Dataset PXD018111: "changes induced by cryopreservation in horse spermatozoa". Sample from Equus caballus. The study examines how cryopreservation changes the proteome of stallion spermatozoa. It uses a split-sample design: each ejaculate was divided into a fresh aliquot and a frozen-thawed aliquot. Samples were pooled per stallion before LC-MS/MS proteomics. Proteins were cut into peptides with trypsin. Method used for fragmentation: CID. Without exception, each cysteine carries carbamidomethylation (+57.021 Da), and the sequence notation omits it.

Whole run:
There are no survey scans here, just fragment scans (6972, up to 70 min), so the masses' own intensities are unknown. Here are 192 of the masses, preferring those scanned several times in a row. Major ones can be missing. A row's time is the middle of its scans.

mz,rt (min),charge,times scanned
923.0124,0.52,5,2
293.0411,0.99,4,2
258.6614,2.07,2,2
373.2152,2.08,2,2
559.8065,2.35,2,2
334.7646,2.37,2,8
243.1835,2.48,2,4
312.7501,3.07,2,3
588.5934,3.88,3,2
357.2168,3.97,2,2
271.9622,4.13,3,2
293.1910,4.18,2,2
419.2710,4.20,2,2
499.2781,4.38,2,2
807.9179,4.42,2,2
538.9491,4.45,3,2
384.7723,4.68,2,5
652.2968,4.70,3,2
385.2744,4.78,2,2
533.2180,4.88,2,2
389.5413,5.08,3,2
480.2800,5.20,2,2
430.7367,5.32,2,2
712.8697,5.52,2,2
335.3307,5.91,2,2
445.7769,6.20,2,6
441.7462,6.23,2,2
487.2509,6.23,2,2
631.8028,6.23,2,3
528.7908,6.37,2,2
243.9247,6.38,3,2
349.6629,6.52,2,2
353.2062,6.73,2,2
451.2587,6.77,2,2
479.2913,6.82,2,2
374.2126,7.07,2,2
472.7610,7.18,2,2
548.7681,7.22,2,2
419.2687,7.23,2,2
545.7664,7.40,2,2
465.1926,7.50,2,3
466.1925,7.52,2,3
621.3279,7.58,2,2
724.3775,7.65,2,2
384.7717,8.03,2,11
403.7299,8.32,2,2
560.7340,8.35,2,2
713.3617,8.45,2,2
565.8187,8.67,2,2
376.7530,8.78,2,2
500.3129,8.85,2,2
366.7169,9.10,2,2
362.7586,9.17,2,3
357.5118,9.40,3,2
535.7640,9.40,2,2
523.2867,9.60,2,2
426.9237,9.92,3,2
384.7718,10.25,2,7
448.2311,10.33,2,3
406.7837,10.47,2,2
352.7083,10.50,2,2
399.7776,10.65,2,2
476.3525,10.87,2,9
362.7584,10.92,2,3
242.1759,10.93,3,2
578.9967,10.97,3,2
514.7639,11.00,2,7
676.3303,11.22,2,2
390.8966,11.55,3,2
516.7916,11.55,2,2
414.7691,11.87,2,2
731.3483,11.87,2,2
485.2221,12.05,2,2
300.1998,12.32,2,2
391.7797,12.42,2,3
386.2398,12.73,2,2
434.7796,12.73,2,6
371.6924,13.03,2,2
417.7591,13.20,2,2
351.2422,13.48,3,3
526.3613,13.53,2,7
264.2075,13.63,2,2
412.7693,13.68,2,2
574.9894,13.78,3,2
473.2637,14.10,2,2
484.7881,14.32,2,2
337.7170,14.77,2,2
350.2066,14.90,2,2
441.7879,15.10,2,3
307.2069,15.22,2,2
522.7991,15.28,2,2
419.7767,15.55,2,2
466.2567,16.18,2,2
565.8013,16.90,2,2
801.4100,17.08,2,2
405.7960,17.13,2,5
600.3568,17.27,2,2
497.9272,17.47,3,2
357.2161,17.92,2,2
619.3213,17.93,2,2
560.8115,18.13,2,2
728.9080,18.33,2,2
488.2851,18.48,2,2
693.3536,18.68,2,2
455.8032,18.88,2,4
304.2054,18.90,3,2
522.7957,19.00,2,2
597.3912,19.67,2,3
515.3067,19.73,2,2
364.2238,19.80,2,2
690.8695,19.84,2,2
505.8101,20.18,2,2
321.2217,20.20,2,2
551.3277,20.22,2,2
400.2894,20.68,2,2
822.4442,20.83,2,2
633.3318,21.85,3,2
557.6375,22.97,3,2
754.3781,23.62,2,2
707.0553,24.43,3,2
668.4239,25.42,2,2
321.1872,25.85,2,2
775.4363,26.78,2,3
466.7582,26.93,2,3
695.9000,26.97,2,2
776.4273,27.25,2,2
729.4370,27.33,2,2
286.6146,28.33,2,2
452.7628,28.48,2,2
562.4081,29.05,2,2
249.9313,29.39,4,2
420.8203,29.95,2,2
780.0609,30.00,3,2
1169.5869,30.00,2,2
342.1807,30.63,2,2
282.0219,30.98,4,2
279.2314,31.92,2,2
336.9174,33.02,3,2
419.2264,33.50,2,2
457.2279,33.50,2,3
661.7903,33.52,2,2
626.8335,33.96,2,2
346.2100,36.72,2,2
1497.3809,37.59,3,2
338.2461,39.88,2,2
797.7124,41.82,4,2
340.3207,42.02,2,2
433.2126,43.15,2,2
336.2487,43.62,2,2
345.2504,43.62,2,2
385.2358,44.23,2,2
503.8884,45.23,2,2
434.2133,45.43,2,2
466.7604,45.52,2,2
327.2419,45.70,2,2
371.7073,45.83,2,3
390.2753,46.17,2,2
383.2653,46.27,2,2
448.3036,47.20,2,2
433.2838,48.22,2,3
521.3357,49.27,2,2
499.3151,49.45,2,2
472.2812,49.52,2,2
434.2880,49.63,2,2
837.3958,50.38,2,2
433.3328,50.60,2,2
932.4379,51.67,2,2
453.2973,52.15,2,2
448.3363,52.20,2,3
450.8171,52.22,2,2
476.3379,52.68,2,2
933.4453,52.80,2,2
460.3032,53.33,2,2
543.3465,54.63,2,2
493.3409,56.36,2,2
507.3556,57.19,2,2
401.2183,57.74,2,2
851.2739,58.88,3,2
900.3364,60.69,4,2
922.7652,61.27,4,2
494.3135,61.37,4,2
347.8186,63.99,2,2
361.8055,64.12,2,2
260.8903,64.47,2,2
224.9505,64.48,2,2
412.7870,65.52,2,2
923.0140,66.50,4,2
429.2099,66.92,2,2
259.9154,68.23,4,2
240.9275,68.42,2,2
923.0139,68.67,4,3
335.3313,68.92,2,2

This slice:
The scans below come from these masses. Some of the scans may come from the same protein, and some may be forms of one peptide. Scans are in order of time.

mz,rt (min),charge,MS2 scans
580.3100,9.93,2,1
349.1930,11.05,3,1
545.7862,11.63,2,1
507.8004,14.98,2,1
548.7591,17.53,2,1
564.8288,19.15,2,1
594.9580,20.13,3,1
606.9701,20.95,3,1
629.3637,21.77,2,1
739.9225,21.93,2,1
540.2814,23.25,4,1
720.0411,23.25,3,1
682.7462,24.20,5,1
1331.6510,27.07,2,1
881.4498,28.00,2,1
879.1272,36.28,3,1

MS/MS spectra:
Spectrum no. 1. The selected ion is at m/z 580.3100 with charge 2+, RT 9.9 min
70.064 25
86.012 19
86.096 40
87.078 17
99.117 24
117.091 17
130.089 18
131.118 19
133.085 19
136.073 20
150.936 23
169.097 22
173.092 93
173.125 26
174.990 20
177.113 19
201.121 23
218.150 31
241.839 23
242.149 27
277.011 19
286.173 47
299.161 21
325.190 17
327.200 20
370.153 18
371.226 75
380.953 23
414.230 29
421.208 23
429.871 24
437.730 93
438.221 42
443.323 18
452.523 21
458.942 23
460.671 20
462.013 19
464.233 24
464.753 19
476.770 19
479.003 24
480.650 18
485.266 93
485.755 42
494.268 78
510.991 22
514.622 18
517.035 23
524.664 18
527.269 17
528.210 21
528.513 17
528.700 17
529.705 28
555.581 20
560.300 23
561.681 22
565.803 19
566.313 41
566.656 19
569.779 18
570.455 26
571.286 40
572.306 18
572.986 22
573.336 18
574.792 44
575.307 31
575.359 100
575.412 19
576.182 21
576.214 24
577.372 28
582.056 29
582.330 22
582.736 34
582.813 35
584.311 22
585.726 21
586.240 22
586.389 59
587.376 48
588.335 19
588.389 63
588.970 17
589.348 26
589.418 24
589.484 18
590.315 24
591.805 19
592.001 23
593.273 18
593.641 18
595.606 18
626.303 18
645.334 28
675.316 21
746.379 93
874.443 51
Peak annotations:
mz,ion
218.150,y2+
645.334,y6+
746.379,y7+
874.443,y8+
437.730,y8++
494.268,y9++
173.092,b2+
286.173,b3+
414.230,b4+
675.316,b6+
201.121,y2-NH3+
371.226,y4-NH3+
485.266,y9-H2O++
485.755,y9-NH3++
242.149,internal AVA
70.064,imm P
86.096,imm L/I
Interpretation: TALQTCPAVAK
Chance of being right: 0.95
Runners-up: n/a
Source protein: IQ domain-containing protein N (A0A9L0S995)

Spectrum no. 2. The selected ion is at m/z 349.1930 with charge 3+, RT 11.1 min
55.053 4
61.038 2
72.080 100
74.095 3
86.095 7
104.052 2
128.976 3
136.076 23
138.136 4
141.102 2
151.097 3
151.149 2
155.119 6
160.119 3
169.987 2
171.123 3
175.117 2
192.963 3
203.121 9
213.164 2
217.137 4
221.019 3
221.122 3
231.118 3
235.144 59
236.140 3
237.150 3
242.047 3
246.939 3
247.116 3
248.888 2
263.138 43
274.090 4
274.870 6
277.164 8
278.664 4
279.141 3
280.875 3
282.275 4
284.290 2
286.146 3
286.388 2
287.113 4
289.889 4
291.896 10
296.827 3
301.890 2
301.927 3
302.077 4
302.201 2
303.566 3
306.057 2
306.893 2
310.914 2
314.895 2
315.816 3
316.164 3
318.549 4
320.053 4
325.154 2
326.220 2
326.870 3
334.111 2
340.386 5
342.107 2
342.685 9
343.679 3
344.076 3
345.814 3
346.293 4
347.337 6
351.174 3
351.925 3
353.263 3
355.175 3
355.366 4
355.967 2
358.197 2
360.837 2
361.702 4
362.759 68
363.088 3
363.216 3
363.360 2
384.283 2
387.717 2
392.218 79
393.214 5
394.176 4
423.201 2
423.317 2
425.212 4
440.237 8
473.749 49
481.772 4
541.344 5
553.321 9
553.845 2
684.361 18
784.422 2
Peak annotations:
mz,ion
175.117,y1+
440.237,y3+
553.321,y4+
277.164,y4++
684.361,y5+
342.685,y5++
392.218,y6++
473.749,y7++
263.138,b2+
235.144,a2+
203.121,internal VM-CO
231.118,internal VM
394.176,internal YVM
72.080,imm V
86.095,imm L/I
104.052,imm M
136.076,imm Y
Interpretation: VYVMLHQR
Chance of being right: 0.99
Runners-up: n/a
Source protein: Zona pellucida binding protein (ZPBP, A0A3Q2GWC0)

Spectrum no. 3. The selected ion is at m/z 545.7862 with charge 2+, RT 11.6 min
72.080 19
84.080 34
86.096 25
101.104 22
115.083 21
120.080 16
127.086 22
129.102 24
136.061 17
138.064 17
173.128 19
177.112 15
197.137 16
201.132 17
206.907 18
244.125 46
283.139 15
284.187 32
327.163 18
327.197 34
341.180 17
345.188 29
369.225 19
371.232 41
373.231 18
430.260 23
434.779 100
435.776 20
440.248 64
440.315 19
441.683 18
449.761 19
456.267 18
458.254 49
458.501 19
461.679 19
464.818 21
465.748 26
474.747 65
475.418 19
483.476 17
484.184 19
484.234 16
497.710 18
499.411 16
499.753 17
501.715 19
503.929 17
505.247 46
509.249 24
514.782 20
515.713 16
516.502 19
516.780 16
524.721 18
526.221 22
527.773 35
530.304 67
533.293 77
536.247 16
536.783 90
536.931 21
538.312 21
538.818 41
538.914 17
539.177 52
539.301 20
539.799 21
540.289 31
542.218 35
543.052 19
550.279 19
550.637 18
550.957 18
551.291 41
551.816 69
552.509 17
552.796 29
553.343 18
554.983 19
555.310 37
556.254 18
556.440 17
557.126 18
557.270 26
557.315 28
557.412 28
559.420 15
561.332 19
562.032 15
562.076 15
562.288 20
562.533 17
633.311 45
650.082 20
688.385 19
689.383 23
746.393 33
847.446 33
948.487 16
Peak annotations:
mz,ion
505.247,y4+
633.311,y5+
746.393,y6+
847.446,y7+
948.487,y8+
474.747,y8++
244.125,b3+
458.254,b5+
465.748,y8-H2O++
327.163,b4-H2O+
440.248,b5-H2O+
536.783,precursor-H2O++
86.096,imm L/I
Interpretation: AATTIQSGWR
Chance of being right: 0.98
Runners-up: n/a
Source protein: IQ domain-containing protein N (A0A9L0S995)

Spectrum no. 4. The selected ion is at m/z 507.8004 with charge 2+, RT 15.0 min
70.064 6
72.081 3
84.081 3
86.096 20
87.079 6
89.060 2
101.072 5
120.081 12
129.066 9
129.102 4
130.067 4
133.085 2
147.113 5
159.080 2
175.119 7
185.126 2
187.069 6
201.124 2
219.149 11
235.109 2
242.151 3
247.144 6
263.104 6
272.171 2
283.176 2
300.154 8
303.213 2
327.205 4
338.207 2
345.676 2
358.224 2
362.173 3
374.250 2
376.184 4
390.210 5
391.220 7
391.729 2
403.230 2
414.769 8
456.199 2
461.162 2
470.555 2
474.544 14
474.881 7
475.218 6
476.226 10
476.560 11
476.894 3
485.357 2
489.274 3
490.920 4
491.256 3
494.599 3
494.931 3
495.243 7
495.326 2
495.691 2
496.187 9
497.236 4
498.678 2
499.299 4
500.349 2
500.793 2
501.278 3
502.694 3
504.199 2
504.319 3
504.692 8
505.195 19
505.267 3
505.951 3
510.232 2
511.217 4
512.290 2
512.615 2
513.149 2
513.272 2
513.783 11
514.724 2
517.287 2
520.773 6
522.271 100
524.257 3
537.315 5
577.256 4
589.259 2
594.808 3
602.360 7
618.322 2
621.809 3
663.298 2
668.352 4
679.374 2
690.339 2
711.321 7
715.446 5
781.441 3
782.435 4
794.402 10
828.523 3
Peak annotations:
mz,ion
175.119,y1+
303.213,y2+
602.360,y5+
715.446,y6+
358.224,y6++
828.523,y7+
414.769,y7++
187.069,b2+
300.154,b3+
84.081,imm K-NH3
86.096,imm L/I
Interpretation: GELLDAIKR
Chance of being right: 0.90
Runners-up: n/a
Source protein: a variant or close relative of Superoxide dismutase [Mn], mitochondrial (SOD2, Q9XS41)

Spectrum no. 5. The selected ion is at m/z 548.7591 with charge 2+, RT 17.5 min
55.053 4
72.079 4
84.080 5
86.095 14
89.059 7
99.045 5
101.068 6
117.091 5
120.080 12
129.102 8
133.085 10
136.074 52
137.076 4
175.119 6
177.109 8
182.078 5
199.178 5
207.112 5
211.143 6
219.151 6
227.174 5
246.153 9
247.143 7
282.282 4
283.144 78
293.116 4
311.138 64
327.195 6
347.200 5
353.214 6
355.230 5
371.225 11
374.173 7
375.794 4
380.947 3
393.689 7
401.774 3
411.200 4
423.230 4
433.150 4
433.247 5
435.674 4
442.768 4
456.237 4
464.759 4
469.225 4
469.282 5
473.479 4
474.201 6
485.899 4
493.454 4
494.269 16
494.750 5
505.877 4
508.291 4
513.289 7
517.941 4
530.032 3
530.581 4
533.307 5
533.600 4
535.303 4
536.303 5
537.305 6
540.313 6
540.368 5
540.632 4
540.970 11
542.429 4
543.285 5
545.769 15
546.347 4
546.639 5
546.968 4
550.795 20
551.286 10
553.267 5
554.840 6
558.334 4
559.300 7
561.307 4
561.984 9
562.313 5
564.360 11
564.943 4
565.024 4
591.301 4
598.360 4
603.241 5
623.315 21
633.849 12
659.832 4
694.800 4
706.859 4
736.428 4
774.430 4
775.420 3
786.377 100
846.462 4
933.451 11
Peak annotations:
mz,ion
175.119,y1+
246.153,y2+
347.200,y3+
494.269,y4+
623.315,y5+
786.377,y6+
393.689,y6++
933.451,y7+
311.138,b2+
474.201,b3+
603.241,b4+
283.144,a2+
120.080,imm F
136.074,imm Y
Interpretation: YFYEFTAR
Chance of being right: 0.99
Runners-up: n/a
Source protein: Zona pellucida binding protein (ZPBP, A0A3Q2GWC0)

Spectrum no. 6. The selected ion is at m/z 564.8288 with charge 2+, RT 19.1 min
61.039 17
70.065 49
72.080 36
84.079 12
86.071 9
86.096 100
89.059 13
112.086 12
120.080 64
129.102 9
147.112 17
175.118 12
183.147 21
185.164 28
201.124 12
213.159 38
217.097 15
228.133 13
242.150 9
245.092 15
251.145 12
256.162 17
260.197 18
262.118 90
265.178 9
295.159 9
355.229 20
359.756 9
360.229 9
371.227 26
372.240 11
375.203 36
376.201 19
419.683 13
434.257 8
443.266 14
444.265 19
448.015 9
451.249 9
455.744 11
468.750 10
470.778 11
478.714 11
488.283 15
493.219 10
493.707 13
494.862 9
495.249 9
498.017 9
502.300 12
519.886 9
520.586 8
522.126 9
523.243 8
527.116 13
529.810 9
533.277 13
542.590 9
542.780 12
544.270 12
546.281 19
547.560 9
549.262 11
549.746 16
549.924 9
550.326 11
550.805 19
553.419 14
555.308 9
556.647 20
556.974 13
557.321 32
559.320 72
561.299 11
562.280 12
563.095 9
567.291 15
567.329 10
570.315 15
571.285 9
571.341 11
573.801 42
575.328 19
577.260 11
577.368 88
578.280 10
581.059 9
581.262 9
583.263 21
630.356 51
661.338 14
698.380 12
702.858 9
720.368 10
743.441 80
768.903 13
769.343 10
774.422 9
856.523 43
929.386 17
Peak annotations:
mz,ion
175.118,y1+
533.277,y4+
661.338,y5+
774.422,y6+
256.162,b3+
355.229,b4+
72.080,imm V
86.096,imm L/I
112.086,imm R-NH3
Interpretation: AAIVIQATWR
Chance of being right: 0.90
Runners-up: n/a
Source protein: IQ domain-containing protein N (A0A9L0S995)

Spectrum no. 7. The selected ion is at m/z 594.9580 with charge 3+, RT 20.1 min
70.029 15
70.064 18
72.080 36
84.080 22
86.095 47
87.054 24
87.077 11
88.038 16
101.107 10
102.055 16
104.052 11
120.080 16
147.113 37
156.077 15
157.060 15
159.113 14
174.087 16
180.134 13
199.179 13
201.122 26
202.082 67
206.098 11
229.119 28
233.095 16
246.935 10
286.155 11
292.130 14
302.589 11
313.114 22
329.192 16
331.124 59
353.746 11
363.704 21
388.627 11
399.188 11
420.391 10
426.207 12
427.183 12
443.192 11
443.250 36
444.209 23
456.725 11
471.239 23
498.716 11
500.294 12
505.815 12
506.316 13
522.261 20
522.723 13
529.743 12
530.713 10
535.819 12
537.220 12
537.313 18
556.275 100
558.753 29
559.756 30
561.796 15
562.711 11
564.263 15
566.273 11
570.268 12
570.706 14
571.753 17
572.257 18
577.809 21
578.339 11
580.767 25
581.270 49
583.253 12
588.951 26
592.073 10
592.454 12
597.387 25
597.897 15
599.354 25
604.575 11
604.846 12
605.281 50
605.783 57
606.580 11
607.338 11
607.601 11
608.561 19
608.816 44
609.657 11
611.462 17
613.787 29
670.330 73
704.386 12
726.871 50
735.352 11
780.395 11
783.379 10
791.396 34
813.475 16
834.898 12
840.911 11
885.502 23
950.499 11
Peak annotations:
mz,ion
329.192,y3+
780.395,y6+
556.275,y9++
613.787,y10++
670.330,y11++
726.871,y12++
791.396,y13++
834.898,y14++
202.082,b2+
331.124,b3+
444.209,b4+
605.281,y10-NH3++
313.114,b3-H2O+
427.183,b4-NH3+
87.054,a1+
174.087,a2+
588.951,precursor-H2O+++
443.250,internal SELI
70.064,imm P
86.095,imm L/I
88.038,imm D
102.055,imm E
120.080,imm F
605.783,y10-NH3++ isotope
Interpretation: NSELIDPSFQWHGPR
Chance of being right: 0.99
Runners-up: n/a
Source protein: Zona pellucida binding protein (ZPBP, A0A3Q2GWC0)

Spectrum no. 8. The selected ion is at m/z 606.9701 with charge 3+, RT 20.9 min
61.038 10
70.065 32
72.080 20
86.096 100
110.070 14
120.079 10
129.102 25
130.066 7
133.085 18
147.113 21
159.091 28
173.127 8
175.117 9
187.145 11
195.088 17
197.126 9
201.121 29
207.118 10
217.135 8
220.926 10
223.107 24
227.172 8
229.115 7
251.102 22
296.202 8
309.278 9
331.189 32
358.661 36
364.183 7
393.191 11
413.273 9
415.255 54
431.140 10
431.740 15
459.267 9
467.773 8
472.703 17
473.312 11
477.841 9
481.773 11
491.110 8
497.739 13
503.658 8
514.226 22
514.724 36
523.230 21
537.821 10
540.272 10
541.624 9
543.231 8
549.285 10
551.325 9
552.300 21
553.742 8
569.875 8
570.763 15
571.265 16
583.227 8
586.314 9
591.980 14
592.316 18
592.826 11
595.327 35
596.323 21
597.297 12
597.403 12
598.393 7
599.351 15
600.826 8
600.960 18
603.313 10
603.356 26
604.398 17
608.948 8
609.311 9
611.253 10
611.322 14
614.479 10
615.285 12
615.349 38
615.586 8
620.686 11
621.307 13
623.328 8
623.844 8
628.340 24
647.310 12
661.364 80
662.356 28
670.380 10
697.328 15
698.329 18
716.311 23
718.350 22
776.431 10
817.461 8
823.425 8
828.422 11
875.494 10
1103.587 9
Peak annotations:
mz,ion
175.117,y1+
661.364,y5+
331.189,y5++
875.494,y7+
1103.587,y9+
552.300,y9++
195.088,b2+
716.311,b7+
358.661,b7++
472.703,b9++
523.230,b10++
514.226,b10-H2O++
570.763,b11-H2O++
600.960,precursor-H2O+++
70.065,imm P
86.096,imm L/I
110.070,imm H
120.079,imm F
571.265,b11-H2O++ isotope
Interpretation: HGPGHETPMTIPELFR
Chance of being right: 0.90
Runners-up: n/a
Source protein: long-chain-fatty-acid--CoA ligase (ACSBG2, A0A3Q2H0M2)

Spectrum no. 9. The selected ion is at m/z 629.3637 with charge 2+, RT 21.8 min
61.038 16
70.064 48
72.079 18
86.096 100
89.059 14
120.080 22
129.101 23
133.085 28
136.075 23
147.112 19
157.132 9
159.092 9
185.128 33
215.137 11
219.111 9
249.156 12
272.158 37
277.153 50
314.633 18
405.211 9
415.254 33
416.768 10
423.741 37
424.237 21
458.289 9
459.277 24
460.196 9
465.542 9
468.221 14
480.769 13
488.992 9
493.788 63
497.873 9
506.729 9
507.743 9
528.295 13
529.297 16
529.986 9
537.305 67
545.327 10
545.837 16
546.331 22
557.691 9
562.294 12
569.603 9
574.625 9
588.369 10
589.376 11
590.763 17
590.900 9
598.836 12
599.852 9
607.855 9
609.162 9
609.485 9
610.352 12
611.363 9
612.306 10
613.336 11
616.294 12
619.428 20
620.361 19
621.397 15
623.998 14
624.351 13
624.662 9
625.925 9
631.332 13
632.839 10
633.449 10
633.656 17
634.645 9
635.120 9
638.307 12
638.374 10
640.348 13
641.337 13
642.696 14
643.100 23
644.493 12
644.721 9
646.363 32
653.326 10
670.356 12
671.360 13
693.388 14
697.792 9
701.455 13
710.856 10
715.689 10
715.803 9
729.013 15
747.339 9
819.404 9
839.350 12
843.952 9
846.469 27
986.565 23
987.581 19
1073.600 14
Peak annotations:
mz,ion
147.112,y1+
588.369,y6+
701.455,y7+
986.565,y10+
493.788,y10++
1073.600,y11+
537.305,y11++
185.128,b2+
272.158,b3+
670.356,b7+
129.101,y1-H2O+
528.295,y11-H2O++
157.132,a2+
620.361,precursor-H2O++
70.064,imm P
72.079,imm V
86.096,imm L/I
Interpretation: ALSPGMLGTALVK
Chance of being right: 0.90
Runners-up: n/a
Source protein: IQ domain-containing protein N (A0A9L0S995)

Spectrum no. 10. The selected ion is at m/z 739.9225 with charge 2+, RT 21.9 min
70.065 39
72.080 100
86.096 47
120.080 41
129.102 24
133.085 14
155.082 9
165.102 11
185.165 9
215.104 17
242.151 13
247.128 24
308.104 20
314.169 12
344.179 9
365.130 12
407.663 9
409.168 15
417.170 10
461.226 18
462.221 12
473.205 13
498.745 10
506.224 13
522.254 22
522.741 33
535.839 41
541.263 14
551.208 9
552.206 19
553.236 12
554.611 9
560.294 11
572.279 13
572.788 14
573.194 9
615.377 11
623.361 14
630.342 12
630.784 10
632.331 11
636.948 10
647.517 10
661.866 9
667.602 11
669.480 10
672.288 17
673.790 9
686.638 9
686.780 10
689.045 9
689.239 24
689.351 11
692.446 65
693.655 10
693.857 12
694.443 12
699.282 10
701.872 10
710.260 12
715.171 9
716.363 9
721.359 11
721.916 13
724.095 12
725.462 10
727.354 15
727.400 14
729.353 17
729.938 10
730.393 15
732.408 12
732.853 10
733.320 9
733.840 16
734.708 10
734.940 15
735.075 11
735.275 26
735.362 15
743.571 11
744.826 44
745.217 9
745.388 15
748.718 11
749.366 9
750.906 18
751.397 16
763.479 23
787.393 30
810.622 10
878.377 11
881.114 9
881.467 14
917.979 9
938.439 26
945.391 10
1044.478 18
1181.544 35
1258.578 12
Peak annotations:
mz,ion
692.446,y6+
763.479,y7+
535.839,y10++
409.168,b4+
506.224,b5+
716.363,b7+
787.393,b8+
70.065,imm P
86.096,imm L/I
Interpretation: YSTGPPLAPPPIIR
Chance of being right: 0.90
Runners-up: n/a
Source protein: IQ domain-containing protein N (A0A9L0S995)

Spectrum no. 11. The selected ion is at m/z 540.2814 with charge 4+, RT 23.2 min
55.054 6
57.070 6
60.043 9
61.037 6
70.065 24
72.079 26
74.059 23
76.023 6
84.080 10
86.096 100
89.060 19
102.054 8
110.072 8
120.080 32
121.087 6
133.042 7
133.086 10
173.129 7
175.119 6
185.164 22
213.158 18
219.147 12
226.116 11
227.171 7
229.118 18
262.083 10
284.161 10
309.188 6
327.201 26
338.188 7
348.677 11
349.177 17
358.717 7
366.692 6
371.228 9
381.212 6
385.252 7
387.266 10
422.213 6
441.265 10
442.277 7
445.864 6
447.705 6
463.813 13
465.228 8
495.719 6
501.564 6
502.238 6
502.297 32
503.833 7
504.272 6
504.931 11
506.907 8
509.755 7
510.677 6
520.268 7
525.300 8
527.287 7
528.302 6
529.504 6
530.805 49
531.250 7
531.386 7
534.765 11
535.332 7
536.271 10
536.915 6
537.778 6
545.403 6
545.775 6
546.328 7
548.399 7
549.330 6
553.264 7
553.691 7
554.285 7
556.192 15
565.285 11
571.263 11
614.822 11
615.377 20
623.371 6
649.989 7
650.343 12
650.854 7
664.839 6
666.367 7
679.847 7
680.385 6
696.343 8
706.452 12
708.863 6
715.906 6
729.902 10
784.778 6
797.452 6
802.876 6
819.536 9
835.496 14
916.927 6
Peak annotations:
mz,ion
175.119,y1+
465.228,y7++
565.285,y9++
614.822,y10++
802.876,y13++
916.927,y15++
213.158,b2+
441.265,b4+
623.371,b6-H2O+
185.164,a2+
60.043,imm S
72.079,imm V
84.080,imm K-NH3
86.096,imm L/I
102.054,imm E
110.072,imm H
133.042,imm C(cam)
Interpretation: LVLDLSCEVSLLKSECHR
Chance of being right: 0.90
Runners-up: n/a
Source protein: Zona pellucida binding protein (ZPBP, A0A3Q2GWC0)

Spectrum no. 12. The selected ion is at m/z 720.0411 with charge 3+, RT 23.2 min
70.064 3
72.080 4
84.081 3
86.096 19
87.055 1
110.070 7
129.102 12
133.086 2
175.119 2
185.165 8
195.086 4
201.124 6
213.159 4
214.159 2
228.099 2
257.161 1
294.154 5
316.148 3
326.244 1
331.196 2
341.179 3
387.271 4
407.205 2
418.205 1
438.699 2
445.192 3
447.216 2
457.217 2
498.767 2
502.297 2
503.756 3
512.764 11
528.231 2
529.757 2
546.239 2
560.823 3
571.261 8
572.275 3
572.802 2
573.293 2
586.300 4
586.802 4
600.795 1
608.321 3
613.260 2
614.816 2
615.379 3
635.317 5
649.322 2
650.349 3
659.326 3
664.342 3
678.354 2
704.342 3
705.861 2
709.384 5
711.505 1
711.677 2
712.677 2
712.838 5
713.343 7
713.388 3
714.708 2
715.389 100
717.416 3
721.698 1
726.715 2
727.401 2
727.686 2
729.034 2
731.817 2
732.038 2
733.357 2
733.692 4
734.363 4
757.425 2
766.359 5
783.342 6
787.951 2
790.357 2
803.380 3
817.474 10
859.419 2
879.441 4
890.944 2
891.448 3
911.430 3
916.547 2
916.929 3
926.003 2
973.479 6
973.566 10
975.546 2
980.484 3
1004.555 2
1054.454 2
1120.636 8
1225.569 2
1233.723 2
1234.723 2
Same neutral mass as scan 11, in a different charge state and at about the same time. Shared peaks include scan 11's b2+, y1+, y10++ and y15++.
Peak annotations:
mz,ion
175.119,y1+
614.816,y10++
859.419,y14++
916.929,y15++
973.479,y16++
649.322,y16+++
213.159,b2+
326.244,b3+
228.099,y3-NH3++
512.764,y8-H2O++
727.401,b13-NH3++
185.165,a2+
72.080,imm V
84.081,imm K-NH3
86.096,imm L/I
110.070,imm H
Interpretation: LVLDLSCEVSLLKSECHR
Chance of being right: 0.85
Runners-up: something unlisted (0.15)
Source protein: Zona pellucida binding protein (ZPBP, A0A3Q2GWC0)

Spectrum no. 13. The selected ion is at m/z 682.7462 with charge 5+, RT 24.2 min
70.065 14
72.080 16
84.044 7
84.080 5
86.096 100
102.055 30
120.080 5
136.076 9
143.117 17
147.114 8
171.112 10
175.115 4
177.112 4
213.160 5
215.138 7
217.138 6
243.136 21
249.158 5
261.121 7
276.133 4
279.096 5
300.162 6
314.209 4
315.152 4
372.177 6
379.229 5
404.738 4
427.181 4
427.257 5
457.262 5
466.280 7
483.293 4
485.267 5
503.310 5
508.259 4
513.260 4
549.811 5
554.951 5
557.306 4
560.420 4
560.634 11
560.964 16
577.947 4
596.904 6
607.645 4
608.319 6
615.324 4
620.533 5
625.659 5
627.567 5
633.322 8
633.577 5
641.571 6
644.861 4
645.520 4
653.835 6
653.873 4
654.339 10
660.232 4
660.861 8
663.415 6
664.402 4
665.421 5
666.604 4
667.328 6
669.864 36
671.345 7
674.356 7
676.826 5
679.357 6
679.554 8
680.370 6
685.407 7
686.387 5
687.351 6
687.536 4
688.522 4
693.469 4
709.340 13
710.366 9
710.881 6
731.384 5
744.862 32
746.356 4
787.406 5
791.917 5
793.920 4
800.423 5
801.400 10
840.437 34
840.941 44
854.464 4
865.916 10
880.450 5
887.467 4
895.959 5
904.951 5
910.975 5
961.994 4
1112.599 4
Peak annotations:
mz,ion
147.114,y1+
508.259,y4+
880.450,y7+
653.835,y11++
710.366,y12++
791.917,y13++
840.437,y14++
560.634,y14+++
904.951,y15++
466.280,b4+
709.340,b12++
744.862,b13++
801.400,b14++
865.916,b15++
731.384,y6-H2O+
895.959,y15-H2O++
70.065,imm P
84.044,imm E-H2O
84.080,imm K-NH3
86.096,imm L/I
102.055,imm E
136.076,imm Y
560.964,y14+++ isotope
840.941,y14++ isotope
Interpretation: KHSLPDLQYDYGALEPYINAQIMQLHHSK
Chance of being right: 0.90
Runners-up: n/a
Source protein: Superoxide dismutase [Mn], mitochondrial (SOD2, Q9XS41)

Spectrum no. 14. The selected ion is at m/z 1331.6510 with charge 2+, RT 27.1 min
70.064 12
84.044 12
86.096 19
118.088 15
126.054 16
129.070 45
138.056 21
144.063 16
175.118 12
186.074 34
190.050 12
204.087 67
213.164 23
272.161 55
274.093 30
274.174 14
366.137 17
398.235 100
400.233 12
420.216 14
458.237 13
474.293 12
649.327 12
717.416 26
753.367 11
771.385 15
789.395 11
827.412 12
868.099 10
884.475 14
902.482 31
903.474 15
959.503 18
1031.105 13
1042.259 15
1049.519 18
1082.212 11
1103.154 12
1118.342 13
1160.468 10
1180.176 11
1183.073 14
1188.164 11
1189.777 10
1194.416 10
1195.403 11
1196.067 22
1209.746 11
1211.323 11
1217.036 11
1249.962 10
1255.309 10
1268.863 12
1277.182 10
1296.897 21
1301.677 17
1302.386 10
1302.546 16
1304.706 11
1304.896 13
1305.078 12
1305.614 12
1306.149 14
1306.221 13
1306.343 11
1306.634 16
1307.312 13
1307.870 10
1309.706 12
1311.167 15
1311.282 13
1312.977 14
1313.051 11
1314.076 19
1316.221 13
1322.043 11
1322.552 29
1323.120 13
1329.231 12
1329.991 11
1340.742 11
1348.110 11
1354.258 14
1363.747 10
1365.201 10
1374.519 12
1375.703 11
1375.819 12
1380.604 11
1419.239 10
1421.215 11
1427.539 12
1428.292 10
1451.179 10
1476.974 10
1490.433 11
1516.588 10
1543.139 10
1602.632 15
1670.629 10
Peak annotations:
mz,ion
118.088,y1+
272.161,y3+
458.237,y4+
1049.519,y9+
789.395,b8+
902.482,b9+
959.503,b10+
1196.067,b22++
771.385,b8-H2O+
884.475,b9-H2O+
1323.120,precursor-NH3++
70.064,imm P
84.044,imm Q-NH3
86.096,imm L/I
Interpretation: SSLTTDALLGPAAWDNPQHTQWPGV
Chance of being right: 0.90
Runners-up: n/a
Source protein: IQ domain-containing protein N (A0A9L0S995)

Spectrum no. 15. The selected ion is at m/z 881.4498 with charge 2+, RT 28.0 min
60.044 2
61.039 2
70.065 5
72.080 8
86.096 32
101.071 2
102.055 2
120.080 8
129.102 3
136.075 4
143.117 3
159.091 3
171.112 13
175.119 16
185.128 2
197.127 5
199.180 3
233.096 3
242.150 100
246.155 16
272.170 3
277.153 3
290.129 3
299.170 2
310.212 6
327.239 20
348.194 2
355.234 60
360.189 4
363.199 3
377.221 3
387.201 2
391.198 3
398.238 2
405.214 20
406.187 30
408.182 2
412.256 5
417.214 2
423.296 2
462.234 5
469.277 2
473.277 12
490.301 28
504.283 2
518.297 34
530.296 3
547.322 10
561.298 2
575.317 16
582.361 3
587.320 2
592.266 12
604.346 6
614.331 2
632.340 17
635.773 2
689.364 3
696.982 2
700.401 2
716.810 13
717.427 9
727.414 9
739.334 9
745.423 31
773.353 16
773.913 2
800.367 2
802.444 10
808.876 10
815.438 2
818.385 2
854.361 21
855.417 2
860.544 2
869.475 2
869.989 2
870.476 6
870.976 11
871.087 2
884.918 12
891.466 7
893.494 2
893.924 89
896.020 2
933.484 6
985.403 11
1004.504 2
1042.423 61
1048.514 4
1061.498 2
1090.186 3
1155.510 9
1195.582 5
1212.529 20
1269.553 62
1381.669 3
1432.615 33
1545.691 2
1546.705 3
Peak annotations: no ion series assigned
Interpretation: no confident match

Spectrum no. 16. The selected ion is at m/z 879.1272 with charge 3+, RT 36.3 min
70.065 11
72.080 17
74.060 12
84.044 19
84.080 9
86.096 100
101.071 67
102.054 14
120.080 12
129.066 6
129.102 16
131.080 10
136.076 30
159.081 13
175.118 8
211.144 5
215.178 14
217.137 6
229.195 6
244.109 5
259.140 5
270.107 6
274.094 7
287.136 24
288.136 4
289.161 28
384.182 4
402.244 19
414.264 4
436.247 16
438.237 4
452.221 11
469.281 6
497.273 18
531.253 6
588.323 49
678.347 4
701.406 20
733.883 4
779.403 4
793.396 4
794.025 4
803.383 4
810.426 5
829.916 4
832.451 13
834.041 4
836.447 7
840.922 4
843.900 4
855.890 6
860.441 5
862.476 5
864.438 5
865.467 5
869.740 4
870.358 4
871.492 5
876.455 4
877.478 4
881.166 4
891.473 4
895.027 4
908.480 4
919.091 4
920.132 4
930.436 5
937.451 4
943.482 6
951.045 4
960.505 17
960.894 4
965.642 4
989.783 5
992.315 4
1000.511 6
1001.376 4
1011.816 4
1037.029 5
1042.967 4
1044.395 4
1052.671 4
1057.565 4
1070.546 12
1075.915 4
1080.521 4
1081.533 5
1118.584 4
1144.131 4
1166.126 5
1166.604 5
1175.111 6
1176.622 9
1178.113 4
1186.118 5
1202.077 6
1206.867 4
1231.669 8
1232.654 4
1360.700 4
Peak annotations:
mz,ion
175.118,y1+
289.161,y2+
402.244,y3+
588.323,y4+
701.406,y5+
832.451,y6+
960.505,y7+
1360.700,y11+
1175.111,y19++
287.136,b3+
384.182,b4+
497.273,b5+
836.447,b8+
943.482,y7-NH3+
1166.604,y19-NH3++
270.107,b3-NH3+
131.080,a2+
259.140,a3+
211.144,internal PL
70.065,imm P
74.060,imm T
84.044,imm E-H2O
86.096,imm L/I
101.071,imm Q
102.054,imm E
136.076,imm Y
Interpretation: SAQPLPEIYYIEGTLQMIWINR
Chance of being right: 0.99
Runners-up: n/a
Source protein: Zona pellucida binding protein (ZPBP, A0A3Q2GWC0)

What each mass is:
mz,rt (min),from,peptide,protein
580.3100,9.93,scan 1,TALQTCPAVAK,IQ domain-containing protein N (A0A9L0S995)
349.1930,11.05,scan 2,VYVMLHQR,ZPBP
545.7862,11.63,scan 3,AATTIQSGWR,IQ domain-containing protein N (A0A9L0S995)
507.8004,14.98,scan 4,GELLDAIKR,a variant or close relative of SOD2
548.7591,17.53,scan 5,YFYEFTAR,ZPBP
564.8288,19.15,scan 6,AAIVIQATWR,IQ domain-containing protein N (A0A9L0S995)
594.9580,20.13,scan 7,NSELIDPSFQWHGPR,ZPBP
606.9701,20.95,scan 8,HGPGHETPMTIPELFR,ACSBG2
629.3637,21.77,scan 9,ALSPGMLGTALVK,IQ domain-containing protein N (A0A9L0S995)
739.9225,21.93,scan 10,YSTGPPLAPPPIIR,IQ domain-containing protein N (A0A9L0S995)
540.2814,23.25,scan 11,LVLDLSCEVSLLKSECHR,ZPBP
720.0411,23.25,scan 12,LVLDLSCEVSLLKSECHR,ZPBP
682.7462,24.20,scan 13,KHSLPDLQYDYGALEPYINAQIMQLHHSK,SOD2
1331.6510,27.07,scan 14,SSLTTDALLGPAAWDNPQHTQWPGV,IQ domain-containing protein N (A0A9L0S995)
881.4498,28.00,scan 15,unlabelled,-
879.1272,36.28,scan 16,SAQPLPEIYYIEGTLQMIWINR,ZPBP

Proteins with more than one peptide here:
- Scans 1, 3, 6, 9, 10 and 14: 6 peptides of IQ domain-containing protein N (A0A9L0S995). These scans cover residues 607-617, 1050-1062, 3081-3094, 3282-3291, 3407-3416 and 3445-3469 of its 3469 residues.
- Scans 2, 5, 7, 11, 12 and 16: 5 peptides of Zona pellucida binding protein (ZPBP, A0A3Q2GWC0). These scans cover residues 205-212, 225-239, 301-308, 333-350 and 412-433 of its 497 residues.
- Scans 4 and 13: 2 peptides of Superoxide dismutase [Mn], mitochondrial (SOD2, Q9XS41) or of its close relatives.